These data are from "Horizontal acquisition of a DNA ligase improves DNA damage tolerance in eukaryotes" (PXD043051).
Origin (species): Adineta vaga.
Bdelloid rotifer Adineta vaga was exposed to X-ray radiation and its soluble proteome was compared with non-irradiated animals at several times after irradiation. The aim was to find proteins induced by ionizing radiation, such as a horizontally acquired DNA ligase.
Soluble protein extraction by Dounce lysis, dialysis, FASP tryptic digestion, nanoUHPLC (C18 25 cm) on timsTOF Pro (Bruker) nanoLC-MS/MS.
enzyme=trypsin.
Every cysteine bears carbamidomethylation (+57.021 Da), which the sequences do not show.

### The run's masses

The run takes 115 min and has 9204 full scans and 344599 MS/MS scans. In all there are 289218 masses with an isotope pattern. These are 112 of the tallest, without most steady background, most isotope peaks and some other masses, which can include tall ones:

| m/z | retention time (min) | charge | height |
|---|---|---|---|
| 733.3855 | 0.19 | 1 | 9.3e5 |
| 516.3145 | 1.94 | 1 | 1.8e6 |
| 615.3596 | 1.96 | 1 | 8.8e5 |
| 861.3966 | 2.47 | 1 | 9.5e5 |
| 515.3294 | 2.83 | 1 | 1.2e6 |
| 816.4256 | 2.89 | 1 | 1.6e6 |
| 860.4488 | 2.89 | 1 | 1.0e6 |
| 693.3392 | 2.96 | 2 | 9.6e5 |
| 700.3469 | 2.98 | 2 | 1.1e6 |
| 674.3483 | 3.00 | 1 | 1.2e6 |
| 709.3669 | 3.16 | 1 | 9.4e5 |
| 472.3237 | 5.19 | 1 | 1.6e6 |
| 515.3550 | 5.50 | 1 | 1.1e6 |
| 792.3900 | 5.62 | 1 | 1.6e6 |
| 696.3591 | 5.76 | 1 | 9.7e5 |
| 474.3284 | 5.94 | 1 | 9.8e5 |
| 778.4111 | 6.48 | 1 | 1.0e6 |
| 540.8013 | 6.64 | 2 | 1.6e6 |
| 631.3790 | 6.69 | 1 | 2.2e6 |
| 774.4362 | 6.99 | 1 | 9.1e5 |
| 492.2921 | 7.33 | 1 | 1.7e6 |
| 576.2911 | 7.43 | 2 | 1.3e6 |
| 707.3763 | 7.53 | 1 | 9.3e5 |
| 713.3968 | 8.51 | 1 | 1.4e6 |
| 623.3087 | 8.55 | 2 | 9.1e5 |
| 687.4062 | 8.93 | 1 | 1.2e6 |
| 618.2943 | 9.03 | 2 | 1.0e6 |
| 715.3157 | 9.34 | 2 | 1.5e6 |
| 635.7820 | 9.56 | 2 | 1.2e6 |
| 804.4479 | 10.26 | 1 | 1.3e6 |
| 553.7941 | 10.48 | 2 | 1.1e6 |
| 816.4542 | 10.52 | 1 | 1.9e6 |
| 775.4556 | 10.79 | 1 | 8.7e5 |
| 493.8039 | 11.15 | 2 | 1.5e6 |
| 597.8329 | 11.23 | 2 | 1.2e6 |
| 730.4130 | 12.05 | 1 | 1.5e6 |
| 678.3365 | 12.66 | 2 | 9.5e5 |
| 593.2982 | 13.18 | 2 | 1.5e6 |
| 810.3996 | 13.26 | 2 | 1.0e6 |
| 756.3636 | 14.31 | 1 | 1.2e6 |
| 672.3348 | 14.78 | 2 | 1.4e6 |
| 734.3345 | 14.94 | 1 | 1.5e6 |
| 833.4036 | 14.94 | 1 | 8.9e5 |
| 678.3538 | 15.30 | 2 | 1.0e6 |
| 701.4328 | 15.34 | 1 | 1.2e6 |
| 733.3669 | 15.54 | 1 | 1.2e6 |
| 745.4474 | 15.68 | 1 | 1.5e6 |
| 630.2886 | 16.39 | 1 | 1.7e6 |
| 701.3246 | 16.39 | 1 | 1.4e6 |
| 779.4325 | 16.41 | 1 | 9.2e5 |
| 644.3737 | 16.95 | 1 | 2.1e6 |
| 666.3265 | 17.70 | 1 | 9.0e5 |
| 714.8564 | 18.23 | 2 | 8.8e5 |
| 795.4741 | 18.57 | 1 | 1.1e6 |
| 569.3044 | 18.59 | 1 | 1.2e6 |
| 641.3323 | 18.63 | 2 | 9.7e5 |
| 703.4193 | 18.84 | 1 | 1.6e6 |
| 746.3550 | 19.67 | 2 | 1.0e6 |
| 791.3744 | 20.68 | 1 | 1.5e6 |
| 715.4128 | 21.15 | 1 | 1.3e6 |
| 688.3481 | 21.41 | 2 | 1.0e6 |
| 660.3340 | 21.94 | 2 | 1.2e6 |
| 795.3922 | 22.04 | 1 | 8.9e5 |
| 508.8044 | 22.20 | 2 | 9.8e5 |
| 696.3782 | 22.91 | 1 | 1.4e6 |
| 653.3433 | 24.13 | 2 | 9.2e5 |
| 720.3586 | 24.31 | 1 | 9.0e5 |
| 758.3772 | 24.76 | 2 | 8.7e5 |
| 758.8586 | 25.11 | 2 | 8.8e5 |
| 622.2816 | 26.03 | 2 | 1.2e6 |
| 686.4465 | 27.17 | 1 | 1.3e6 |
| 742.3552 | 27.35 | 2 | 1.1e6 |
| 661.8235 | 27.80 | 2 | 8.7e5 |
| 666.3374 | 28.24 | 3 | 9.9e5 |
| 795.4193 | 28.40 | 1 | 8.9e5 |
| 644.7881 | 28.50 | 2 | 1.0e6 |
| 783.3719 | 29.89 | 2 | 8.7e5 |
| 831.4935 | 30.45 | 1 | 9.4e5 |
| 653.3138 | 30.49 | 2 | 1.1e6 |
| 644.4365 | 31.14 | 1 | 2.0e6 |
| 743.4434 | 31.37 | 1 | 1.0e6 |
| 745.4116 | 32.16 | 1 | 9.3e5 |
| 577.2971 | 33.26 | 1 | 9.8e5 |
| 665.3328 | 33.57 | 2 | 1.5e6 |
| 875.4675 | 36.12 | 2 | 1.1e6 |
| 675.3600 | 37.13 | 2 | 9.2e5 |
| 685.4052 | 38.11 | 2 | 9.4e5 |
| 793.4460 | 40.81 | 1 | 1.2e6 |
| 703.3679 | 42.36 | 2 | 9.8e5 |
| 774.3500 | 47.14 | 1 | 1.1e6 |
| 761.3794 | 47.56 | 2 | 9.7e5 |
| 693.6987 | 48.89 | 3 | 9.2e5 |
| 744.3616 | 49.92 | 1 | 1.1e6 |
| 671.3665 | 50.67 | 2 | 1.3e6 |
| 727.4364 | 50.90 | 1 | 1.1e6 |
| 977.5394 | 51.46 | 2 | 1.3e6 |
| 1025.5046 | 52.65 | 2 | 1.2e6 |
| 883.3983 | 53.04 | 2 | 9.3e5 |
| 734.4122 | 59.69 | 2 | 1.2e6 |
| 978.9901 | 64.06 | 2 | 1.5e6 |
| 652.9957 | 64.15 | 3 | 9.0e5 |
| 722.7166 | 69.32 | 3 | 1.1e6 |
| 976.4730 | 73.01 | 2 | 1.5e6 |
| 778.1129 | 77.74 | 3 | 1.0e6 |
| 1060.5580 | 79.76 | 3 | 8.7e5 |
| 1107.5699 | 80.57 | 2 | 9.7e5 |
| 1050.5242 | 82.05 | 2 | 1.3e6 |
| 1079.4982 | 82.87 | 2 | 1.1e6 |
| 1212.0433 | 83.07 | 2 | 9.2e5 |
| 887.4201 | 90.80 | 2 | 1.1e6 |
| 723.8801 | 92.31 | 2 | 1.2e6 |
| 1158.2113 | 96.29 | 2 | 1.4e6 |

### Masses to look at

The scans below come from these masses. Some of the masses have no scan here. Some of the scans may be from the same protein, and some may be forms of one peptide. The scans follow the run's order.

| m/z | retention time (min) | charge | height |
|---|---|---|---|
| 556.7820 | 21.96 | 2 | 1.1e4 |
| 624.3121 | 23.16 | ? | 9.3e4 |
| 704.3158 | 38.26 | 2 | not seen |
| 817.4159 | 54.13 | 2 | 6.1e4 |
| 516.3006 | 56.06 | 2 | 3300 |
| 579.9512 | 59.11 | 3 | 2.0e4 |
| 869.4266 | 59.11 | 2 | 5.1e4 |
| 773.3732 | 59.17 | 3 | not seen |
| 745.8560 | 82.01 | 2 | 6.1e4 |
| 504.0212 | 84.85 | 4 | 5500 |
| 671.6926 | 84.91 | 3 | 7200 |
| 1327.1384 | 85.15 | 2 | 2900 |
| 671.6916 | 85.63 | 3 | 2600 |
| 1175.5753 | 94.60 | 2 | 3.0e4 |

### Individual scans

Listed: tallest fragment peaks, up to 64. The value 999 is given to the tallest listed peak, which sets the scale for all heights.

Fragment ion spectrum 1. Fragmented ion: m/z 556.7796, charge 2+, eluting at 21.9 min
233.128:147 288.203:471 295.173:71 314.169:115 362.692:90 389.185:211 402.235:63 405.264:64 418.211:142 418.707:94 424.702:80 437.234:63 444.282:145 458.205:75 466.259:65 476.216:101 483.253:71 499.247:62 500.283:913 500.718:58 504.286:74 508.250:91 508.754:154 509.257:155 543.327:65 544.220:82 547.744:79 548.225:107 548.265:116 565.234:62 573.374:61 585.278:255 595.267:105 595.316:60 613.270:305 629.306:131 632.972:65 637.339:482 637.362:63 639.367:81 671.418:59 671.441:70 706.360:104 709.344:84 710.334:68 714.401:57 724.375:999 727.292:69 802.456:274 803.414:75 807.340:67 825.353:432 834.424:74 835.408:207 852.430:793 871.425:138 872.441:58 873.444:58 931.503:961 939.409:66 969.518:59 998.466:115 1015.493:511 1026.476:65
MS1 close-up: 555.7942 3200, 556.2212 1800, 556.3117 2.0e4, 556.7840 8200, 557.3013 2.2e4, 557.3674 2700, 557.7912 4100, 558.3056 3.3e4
Best candidate: PYQSHPDLR, probability 0.99
Protein: Acetyl-CoA hydrolase (BJG266_LOCUS37061, A0A816ADT8, Adineta steineri)
Peak labels: 724.375 is y6; 500.283 is y4; 852.430 is y7; 1015.493 is y8; 637.339 is y5; 288.203 is y2; 825.353 is b7; 613.270 is b5; 585.278 is a5; 389.185 is b3; 835.408 is y7-NH3; 233.128 is a2; 418.211 is y7-NH3²⁺; 548.265 is p-NH3²⁺; 998.466 is y8-NH3; 595.267 is b5-H2O; 706.360 is y6-H2O; 476.216 is b4; 508.250 is y8²⁺; 362.692 is y6²⁺; 458.205 is b4-H2O; 834.424 is y7-H2O; 483.253 is y4-NH3; 710.334 is b6; 807.340 is b7-H2O; 499.247 is y8-H2O²⁺

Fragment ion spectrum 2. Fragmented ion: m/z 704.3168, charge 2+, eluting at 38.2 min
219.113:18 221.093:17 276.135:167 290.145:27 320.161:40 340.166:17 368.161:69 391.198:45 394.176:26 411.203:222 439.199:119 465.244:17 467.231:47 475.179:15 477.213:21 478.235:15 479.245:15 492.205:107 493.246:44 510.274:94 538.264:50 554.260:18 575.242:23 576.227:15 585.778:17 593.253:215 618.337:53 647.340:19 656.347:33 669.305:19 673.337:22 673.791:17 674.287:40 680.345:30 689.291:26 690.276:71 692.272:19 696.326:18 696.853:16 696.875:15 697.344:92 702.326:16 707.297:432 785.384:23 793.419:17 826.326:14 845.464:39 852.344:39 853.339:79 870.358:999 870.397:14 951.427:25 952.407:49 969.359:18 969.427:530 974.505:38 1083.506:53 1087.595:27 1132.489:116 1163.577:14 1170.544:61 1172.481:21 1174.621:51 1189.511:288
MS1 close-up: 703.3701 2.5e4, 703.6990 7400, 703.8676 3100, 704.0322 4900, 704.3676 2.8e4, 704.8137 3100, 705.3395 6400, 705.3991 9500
Best candidate: AFGYVYNTSDDR, probability 0.99
Protein: PID domain-containing protein (XAT740_LOCUS17721, A0A814N730, Adineta ricciae)
Peak labels: 870.358 is y7; 969.427 is y8; 707.297 is y6; 1189.511 is y10; 411.203 is a4; 593.253 is y5; 276.135 is b3; 439.199 is b4; 1132.489 is y9; 492.205 is y4; 510.274 is a5; 853.339 is y7-NH3; 368.161 is int(FGY); 538.264 is b5; 952.407 is y8-NH3; 467.231 is int(FGYV); 320.161 is int(GYV); 852.344 is y7-H2O; 290.145 is y2; 689.291 is y6-H2O; 575.242 is y5-H2O; 1172.481 is y10-NH3; 219.113 is b2; 221.093 is int(GY); 475.179 is y4-NH3; 576.227 is y5-NH3

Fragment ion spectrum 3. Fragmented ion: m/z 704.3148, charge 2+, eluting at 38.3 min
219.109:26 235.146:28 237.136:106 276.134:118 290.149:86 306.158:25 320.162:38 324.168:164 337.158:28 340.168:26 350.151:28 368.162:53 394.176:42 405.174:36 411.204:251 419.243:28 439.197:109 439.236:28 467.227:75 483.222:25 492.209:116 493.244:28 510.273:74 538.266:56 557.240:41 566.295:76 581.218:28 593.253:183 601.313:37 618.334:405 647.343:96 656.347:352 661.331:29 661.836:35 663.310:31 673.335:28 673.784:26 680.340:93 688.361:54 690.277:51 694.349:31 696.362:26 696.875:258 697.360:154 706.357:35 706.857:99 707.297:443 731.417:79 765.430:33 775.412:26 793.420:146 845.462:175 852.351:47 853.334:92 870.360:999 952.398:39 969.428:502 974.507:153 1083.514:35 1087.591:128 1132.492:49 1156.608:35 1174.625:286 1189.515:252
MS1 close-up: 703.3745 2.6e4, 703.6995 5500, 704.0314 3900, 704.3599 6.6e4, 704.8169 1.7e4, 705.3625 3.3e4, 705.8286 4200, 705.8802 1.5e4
Same precursor as scan 2 and at about the same time. Recurring here: that scan's y2, y4, y5, y6, y7, y8, y9 and y10.
Best candidate: AFGYVYNTSDDR, probability 0.99
Protein: PID domain-containing protein (XAT740_LOCUS17721, A0A814N730, Adineta ricciae)
Peak labels: 870.360 is y7; 969.428 is y8; 707.297 is y6; 1189.515 is y10; 411.204 is a4; 593.253 is y5; 276.134 is b3; 492.209 is y4; 439.197 is b4; 853.334 is y7-NH3; 290.149 is y2; 467.227 is int(FGYV); 510.273 is a5; 538.266 is b5; 368.162 is int(FGY); 690.277 is y6-NH3; 1132.492 is y9; 852.351 is y7-H2O; 952.398 is y8-NH3; 320.162 is int(GYV); 405.174 is y3; 219.109 is b2; 483.222 is int(GYVY)

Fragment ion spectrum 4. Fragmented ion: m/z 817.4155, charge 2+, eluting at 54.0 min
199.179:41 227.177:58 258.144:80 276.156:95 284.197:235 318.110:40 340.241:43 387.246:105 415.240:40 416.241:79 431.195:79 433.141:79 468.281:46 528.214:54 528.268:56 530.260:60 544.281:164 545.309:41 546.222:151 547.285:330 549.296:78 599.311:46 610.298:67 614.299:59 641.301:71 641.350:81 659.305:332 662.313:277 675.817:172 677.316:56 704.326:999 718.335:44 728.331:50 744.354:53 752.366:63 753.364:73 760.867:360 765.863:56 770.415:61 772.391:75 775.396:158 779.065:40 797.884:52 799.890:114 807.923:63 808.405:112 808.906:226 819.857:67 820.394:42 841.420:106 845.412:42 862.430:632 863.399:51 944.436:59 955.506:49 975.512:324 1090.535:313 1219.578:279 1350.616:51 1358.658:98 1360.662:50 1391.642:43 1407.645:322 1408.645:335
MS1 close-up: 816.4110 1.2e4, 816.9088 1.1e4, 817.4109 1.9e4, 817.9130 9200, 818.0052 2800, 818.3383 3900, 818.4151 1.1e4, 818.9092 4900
Best candidate: none found

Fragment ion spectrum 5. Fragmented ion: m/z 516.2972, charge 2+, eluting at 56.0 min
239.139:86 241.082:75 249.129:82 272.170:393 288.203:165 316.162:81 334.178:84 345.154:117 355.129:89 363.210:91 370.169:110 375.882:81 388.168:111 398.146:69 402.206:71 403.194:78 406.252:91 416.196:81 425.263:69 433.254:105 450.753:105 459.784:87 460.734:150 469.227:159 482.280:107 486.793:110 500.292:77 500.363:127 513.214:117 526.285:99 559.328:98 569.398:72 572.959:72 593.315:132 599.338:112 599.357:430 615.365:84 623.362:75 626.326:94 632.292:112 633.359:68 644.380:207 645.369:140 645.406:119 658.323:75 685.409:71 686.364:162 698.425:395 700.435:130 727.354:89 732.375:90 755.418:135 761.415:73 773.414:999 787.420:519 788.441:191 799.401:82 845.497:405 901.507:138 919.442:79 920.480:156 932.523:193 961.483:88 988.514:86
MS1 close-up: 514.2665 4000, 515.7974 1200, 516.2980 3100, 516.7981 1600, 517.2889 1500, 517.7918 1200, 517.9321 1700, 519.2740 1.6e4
Best candidate: VSFVVLDPR, probability 0.99
Protein: PID domain-containing protein (XAT740_LOCUS17721, A0A814N730, Adineta ricciae)
Peak labels: 599.357 is y5; 845.497 is y7; 698.425 is y6; 272.170 is y2; 932.523 is y8; 645.406 is b6; 370.169 is y3-NH3; 482.280 is y4-H2O; 433.254 is b4; 334.178 is b3; 316.162 is b3-H2O; 500.292 is y4

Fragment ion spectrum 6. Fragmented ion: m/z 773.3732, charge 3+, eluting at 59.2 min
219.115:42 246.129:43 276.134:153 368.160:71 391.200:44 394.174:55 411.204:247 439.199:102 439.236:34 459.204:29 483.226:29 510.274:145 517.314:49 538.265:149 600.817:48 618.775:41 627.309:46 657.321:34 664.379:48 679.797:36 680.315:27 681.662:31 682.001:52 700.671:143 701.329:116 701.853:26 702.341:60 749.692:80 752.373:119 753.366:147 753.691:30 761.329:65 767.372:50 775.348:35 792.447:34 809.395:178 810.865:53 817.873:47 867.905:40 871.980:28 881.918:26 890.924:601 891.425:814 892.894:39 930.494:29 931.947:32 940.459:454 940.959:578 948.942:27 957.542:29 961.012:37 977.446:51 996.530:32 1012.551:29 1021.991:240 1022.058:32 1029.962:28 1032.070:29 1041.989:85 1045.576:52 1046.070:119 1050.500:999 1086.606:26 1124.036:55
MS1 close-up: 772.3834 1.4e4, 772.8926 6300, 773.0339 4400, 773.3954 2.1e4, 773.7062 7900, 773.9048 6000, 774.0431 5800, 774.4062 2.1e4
Relative to scan 2, the neutral mass is about 910.48 Da heavier. The peaks in common include scan 2's b2, b3, b4 and b5.
Best candidate: AFGYVYNTSDDRHQFWAIK, probability 0.99
Protein: PID domain-containing protein (XAT740_LOCUS17721, A0A814N730, Adineta ricciae)
Peak labels: 1050.500 is y17²⁺; 891.425 is y14²⁺ M+1; 890.924 is y14²⁺; 940.959 is y15²⁺ M+1; 940.459 is y15²⁺; 411.204 is a4; 1021.991 is y16²⁺; 809.395 is y13²⁺; 276.134 is b3; 538.265 is b5; 510.274 is a5; 700.671 is y17³⁺; 752.373 is y12²⁺; 701.329 is b6; 439.199 is b4; 1041.989 is y17-NH3²⁺; 749.692 is y18³⁺; 368.160 is int(FGY); 1124.036 is y18²⁺; 682.001 is y16³⁺ M+1; 767.372 is p-H2O³⁺; 517.314 is y4; 664.379 is y5; 600.817 is y9²⁺; 219.115 is b2; 892.894 is b15-NH3²⁺; 792.447 is y6; 931.947 is y15-NH3²⁺; 681.662 is y16³⁺; 483.226 is int(GYVY); 1029.962 is b17²⁺; 881.918 is y14-H2O²⁺; 701.853 is y11²⁺

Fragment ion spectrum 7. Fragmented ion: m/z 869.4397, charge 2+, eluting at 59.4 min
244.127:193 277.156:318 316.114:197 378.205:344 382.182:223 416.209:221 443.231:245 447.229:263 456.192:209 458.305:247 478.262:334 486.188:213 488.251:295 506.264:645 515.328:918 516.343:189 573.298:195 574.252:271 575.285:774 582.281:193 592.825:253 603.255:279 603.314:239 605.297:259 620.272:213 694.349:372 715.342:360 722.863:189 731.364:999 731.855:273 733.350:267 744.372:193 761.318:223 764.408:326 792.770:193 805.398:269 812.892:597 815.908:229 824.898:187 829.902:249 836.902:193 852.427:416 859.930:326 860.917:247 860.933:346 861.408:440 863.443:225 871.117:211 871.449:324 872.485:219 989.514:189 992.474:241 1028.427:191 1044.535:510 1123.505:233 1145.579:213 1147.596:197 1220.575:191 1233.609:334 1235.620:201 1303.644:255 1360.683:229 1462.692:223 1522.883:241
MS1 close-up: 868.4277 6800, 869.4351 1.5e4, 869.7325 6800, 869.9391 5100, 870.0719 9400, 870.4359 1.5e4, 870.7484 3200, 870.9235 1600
Best candidate: LYTGASTGDELDGVLAR, probability 0.99
Protein: Acetyl-CoA hydrolase (BJG266_LOCUS37061, A0A816ADT8, Adineta steineri)
Peak labels: 731.364 is y15²⁺; 515.328 is y5; 575.285 is b6-H2O; 506.264 is b5; 812.892 is y16²⁺; 1044.535 is y10; 694.349 is b7; 378.205 is b3; 277.156 is b2; 488.251 is b5-H2O; 733.350 is b8-H2O; 1303.644 is y13; 458.305 is y4; 860.917 is p-NH3²⁺; 1360.683 is y14; 872.485 is y8; 1145.579 is y11; 573.298 is y11²⁺; 722.863 is y15-NH3²⁺

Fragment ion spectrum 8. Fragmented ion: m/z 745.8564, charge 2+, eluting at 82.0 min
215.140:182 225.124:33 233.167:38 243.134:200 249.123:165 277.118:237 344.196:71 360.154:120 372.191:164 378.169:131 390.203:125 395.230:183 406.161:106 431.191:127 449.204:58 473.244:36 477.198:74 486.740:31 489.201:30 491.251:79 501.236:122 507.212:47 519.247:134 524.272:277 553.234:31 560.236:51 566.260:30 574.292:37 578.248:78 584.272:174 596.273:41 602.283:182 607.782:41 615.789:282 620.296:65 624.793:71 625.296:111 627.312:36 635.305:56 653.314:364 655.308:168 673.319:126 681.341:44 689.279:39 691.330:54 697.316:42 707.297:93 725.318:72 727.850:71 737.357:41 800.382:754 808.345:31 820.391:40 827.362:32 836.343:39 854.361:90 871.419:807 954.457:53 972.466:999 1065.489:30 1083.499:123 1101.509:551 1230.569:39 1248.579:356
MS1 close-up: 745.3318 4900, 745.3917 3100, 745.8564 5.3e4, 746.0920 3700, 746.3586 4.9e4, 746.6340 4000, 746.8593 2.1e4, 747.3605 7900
Best candidate: ELFETAFEEFTK, probability 0.99
Protein: a variant or close relative of PID domain-containing protein (XAT740_LOCUS17721, A0A814N730, Adineta ricciae)
Peak labels: 972.466 is y8; 871.419 is y7; 800.382 is y6; 1101.509 is y9; 653.314 is y5; 1248.579 is y10; 615.789 is y10-H2O²⁺; 524.272 is y4; 277.118 is int(FE); 243.134 is b2; 395.230 is y3; 602.283 is b5-H2O; 215.140 is a2; 249.123 is int(FT); 372.191 is b3-H2O; 519.247 is b4; 378.169 is int(FET); 673.319 is b6-H2O; 390.203 is b3; 1083.499 is y9-H2O; 501.236 is b4-H2O; 360.154 is int(FET-H2O); 406.161 is int(FEE); 491.251 is a4; 477.198 is int(AFEE); 624.793 is y10²⁺; 620.296 is b5; 449.204 is int(FETA); 635.305 is y5-H2O; 691.330 is b6; 954.457 is y8-H2O; 507.212 is int(EEFT); 681.341 is y11²⁺; 820.391 is b7-H2O; 1230.569 is y10-H2O; 225.124 is b2-H2O; 486.740 is y8²⁺

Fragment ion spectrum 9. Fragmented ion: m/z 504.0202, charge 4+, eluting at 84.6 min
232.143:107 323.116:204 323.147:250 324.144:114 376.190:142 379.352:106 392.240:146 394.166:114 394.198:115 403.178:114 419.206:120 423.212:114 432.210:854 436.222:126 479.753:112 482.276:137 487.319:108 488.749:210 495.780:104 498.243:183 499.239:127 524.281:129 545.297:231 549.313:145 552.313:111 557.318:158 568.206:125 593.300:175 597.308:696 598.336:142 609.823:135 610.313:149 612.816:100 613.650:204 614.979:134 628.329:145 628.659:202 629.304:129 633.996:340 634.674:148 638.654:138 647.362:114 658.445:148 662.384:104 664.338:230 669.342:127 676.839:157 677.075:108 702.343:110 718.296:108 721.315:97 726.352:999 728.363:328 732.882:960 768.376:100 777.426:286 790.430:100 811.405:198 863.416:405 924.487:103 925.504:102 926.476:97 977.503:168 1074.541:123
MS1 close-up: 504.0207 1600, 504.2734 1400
Best candidate: IANHILDFILHEVEHGR, probability 0.99
Protein: a variant or close relative of Acetyl-CoA hydrolase (BJG266_LOCUS37061, A0A816ADT8, Adineta steineri)
Peak labels: 726.352 is y6; 732.882 is y12²⁺; 432.210 is y7²⁺; 597.308 is y5; 863.416 is y7; 633.996 is y16³⁺; 777.426 is b7; 323.147 is int(ANH); 545.297 is y9²⁺; 488.749 is y8²⁺; 613.650 is b16³⁺; 498.243 is y4; 610.313 is y15³⁺; 549.313 is b5; 609.823 is y10-H2O²⁺; 436.222 is b4; 419.206 is b4-NH3; 423.212 is y7-H2O²⁺; 479.753 is y8-H2O²⁺; 232.143 is y2; 924.487 is b8

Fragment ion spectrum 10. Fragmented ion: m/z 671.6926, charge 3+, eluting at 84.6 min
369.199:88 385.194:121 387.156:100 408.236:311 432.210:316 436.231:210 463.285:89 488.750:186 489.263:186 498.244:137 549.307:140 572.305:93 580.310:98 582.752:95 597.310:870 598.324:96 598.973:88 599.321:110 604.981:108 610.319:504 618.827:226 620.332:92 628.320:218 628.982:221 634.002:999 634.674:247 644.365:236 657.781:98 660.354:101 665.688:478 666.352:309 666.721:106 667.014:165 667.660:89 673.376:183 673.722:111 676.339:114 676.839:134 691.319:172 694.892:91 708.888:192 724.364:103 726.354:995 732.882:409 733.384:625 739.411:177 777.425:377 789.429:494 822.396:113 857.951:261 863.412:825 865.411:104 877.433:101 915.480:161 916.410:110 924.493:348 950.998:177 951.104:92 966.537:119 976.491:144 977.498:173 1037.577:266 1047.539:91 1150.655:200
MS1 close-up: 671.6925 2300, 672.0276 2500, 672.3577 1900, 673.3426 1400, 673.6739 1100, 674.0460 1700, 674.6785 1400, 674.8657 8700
Same neutral mass as scan 9, in a different charge state and at about the same time. The peaks in common include scan 9's y4, y5, y6, y7, y7²⁺, y8²⁺, y12²⁺ and y16³⁺.
Best candidate: IANHILDFILHEVEHGR, probability 0.99
Protein: a variant or close relative of Acetyl-CoA hydrolase (BJG266_LOCUS37061, A0A816ADT8, Adineta steineri)
Peak labels: 634.002 is y16³⁺; 726.354 is y6; 597.310 is y5; 863.412 is y7; 733.384 is y12²⁺ M+1; 610.319 is y10-NH3²⁺; 789.429 is y13²⁺; 665.688 is p-H2O³⁺; 732.882 is y12²⁺; 777.425 is b7; 924.493 is b8; 432.210 is y7²⁺; 408.236 is a4; 1037.577 is b9; 857.951 is y14²⁺; 644.365 is b11²⁺; 618.827 is y10²⁺; 436.231 is b4; 1150.655 is b10; 708.888 is b12²⁺; 488.750 is y8²⁺; 977.498 is y8 M+1; 976.491 is y8; 549.307 is b5; 498.244 is y4; 676.839 is y11²⁺ M+1; 676.339 is y11²⁺; 724.364 is y12-NH3²⁺; 572.305 is y14³⁺; 369.199 is y3

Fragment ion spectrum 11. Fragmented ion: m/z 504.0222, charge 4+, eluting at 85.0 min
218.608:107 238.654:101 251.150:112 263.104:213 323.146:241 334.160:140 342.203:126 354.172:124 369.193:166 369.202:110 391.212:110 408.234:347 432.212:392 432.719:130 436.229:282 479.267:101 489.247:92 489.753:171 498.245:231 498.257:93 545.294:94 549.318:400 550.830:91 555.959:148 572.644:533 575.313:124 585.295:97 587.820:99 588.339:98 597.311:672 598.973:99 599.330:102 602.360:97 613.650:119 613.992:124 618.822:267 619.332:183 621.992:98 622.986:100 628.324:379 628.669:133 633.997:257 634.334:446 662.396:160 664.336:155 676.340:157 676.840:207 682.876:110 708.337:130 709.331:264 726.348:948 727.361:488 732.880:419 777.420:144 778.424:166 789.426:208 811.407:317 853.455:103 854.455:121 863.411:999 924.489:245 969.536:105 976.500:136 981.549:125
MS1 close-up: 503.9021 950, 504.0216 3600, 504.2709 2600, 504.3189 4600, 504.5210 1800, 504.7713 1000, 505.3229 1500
Same neutral mass as scan 10, at another charge and at about the same time. Shared peaks include that scan's y7, y7²⁺, y8, y10²⁺, y11²⁺, y12²⁺, y13²⁺ and y16³⁺.
Best candidate: IANHILDFILHEVEHGR, probability 0.99
Protein: a variant or close relative of Acetyl-CoA hydrolase (BJG266_LOCUS37061, A0A816ADT8, Adineta steineri)
Peak labels: 863.411 is y7; 726.348 is y6; 597.311 is y5; 634.334 is y16³⁺ M+1; 732.880 is y12²⁺; 549.318 is b5; 432.212 is y7²⁺; 408.234 is a4; 436.229 is b4; 618.822 is y10²⁺; 709.331 is y6-NH3; 633.997 is y16³⁺; 924.489 is b8; 323.146 is int(ANH); 498.245 is y4; 263.104 is int(DF); 789.426 is y13²⁺; 676.840 is y11²⁺ M+1; 662.396 is b6; 676.340 is y11²⁺; 777.420 is b7; 976.500 is y8; 708.337 is y6-H2O; 342.203 is int(ILD); 613.650 is b16³⁺; 251.150 is int(HI); 369.202 is y3; 545.294 is y9²⁺

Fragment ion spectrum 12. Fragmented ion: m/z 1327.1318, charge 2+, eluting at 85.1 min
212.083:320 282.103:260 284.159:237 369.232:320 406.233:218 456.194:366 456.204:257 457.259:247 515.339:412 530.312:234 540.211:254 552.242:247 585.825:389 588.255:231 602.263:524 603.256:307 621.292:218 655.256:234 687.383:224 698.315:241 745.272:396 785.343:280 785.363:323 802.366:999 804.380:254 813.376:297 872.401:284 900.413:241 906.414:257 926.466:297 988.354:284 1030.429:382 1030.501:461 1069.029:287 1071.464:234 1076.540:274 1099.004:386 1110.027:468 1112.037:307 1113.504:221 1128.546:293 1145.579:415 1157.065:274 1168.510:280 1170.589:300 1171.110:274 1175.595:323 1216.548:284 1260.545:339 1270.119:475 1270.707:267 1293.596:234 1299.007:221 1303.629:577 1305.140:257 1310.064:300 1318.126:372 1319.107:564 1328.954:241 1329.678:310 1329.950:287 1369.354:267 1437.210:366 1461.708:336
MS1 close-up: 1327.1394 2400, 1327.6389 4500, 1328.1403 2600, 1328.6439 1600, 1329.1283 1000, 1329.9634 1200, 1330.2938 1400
Against scan 7, the neutral mass is about 915.38 Da heavier. Shared peaks include scan 7's y5, y11 and y13. Shifted by that mass: scan 7's b3 to 1293.596 (b11 here).
Best candidate: NPENFSINLYTGASTGDELDGVLAR, probability 0.90
Protein: Acetyl-CoA hydrolase (BJG266_LOCUS37061, A0A816ADT8, Adineta steineri)
Peak labels: 802.366 is b7; 1303.629 is y13; 602.263 is b5; 1270.119 is y24²⁺; 1145.579 is y11; 515.339 is y5; 1318.126 is p-H2O²⁺; 1461.708 is y15; 926.466 is y18²⁺; 1128.546 is y11-NH3; 785.343 is b7-NH3; 1157.065 is y22²⁺; 804.380 is y16-NH3²⁺; 1293.596 is b11

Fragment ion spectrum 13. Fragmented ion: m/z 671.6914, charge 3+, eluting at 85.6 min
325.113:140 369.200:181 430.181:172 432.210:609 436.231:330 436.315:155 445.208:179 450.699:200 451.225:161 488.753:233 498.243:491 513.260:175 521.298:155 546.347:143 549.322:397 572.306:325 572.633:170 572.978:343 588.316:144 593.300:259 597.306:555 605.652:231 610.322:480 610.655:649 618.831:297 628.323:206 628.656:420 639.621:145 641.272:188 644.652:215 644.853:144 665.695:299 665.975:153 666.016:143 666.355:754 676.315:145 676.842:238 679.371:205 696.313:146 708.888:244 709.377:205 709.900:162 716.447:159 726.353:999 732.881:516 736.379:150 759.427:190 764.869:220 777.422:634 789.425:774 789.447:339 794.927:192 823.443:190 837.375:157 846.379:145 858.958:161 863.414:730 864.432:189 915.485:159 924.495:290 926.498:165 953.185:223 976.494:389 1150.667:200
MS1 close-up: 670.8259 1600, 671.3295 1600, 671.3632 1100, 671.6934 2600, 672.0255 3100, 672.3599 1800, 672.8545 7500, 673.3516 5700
The same neutral mass as scan 9, at another charge. Shared peaks include that scan's b8, y4, y5, y6, y7, y7²⁺, y8²⁺ and y12²⁺.
Best candidate: IANHILDFILHEVEHGR, probability 0.99
Protein: a variant or close relative of Acetyl-CoA hydrolase (BJG266_LOCUS37061, A0A816ADT8, Adineta steineri)
Peak labels: 726.353 is y6; 789.425 is y13²⁺; 863.414 is y7; 777.422 is b7; 432.210 is y7²⁺; 597.306 is y5; 732.881 is y12²⁺; 498.243 is y4; 610.322 is y10-NH3²⁺; 549.322 is b5; 976.494 is y8; 436.231 is b4; 572.306 is y14³⁺; 665.695 is p-H2O³⁺; 618.831 is y10²⁺; 924.495 is b8; 708.888 is b12²⁺; 488.753 is y8²⁺; 1150.667 is b10; 759.427 is b7-H2O; 369.200 is y3; 846.379 is y7-NH3; 666.016 is p-NH3³⁺

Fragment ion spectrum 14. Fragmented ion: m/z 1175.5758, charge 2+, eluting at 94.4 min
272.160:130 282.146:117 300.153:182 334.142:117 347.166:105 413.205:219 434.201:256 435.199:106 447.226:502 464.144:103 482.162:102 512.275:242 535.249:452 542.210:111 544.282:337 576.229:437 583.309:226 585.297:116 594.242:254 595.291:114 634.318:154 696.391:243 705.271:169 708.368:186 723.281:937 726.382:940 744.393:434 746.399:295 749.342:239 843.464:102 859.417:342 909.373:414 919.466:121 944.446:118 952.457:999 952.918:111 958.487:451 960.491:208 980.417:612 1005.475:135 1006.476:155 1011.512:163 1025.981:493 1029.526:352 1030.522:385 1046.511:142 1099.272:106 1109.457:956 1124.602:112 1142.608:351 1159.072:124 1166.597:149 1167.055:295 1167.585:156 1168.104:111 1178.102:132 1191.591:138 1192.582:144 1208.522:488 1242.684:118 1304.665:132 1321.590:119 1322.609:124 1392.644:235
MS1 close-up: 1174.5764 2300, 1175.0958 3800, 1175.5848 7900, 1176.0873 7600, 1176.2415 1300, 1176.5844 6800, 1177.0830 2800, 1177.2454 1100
Best candidate: EGIFPSIDVAIVEACDVTSDGR, probability 0.99
Protein: a variant or close relative of Acetyl-CoA hydrolase (BJG266_LOCUS37061, A0A816ADT8, Adineta steineri)
Peak labels: 952.457 is y18²⁺; 1109.457 is y10; 726.382 is b7-H2O; 980.417 is y9; 447.226 is b4; 1025.981 is y19²⁺; 1208.522 is y11; 535.249 is y5; 958.487 is b9; 744.393 is b7; 909.373 is y8; 1030.522 is b10 M+1; 1029.526 is b10; 1142.608 is b11; 859.417 is b8; 544.282 is b5; 1167.055 is p-NH3²⁺; 434.201 is y4; 512.275 is int(PSIDV); 749.342 is y7; 1392.644 is y13; 583.309 is int(PSIDVA); 413.205 is int(PSID); 300.153 is b3; 1011.512 is b10-H2O; 634.318 is y6; 272.160 is a3; 1321.590 is y12; 282.146 is b3-H2O; 1124.602 is b11-H2O; 347.166 is y3

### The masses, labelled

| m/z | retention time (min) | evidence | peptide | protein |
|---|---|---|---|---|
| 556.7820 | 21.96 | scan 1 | PYQSHPDLR | Acetyl-CoA hydrolase (A0A816ADT8) |
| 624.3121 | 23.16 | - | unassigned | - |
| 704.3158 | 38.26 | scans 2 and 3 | AFGYVYNTSDDR | PID domain-containing protein (A0A814N730) |
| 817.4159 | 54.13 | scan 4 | unassigned | - |
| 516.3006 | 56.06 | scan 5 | VSFVVLDPR | PID domain-containing protein (A0A814N730) |
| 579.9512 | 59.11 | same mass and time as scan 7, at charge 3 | LYTGASTGDELDGVLAR | Acetyl-CoA hydrolase (A0A816ADT8) |
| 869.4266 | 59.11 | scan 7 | LYTGASTGDELDGVLAR | Acetyl-CoA hydrolase (A0A816ADT8) |
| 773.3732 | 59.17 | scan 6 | AFGYVYNTSDDRHQFWAIK | PID domain-containing protein (A0A814N730) |
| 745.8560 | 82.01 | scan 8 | ELFETAFEEFTK | a variant or close relative of PID domain-containing protein (A0A814N730) |
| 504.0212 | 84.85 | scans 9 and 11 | IANHILDFILHEVEHGR | a variant or close relative of Acetyl-CoA hydrolase (A0A816ADT8) |
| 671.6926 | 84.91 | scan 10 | IANHILDFILHEVEHGR | a variant or close relative of Acetyl-CoA hydrolase (A0A816ADT8) |
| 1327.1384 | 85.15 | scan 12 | NPENFSINLYTGASTGDELDGVLAR | Acetyl-CoA hydrolase (A0A816ADT8) |
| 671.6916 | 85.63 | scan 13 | IANHILDFILHEVEHGR | a variant or close relative of Acetyl-CoA hydrolase (A0A816ADT8) |
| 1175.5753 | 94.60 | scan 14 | EGIFPSIDVAIVEACDVTSDGR | a variant or close relative of Acetyl-CoA hydrolase (A0A816ADT8) |

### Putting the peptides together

- Scans 1, 7, 9, 10, 11, 12, 13 and 14: 5 peptides of Acetyl-CoA hydrolase (BJG266_LOCUS37061, A0A816ADT8, Adineta steineri) or of its close relatives.
- Scans 2, 3, 5, 6 and 8: 4 peptides of PID domain-containing protein (XAT740_LOCUS17721, A0A814N730, Adineta ricciae) or of its close relatives.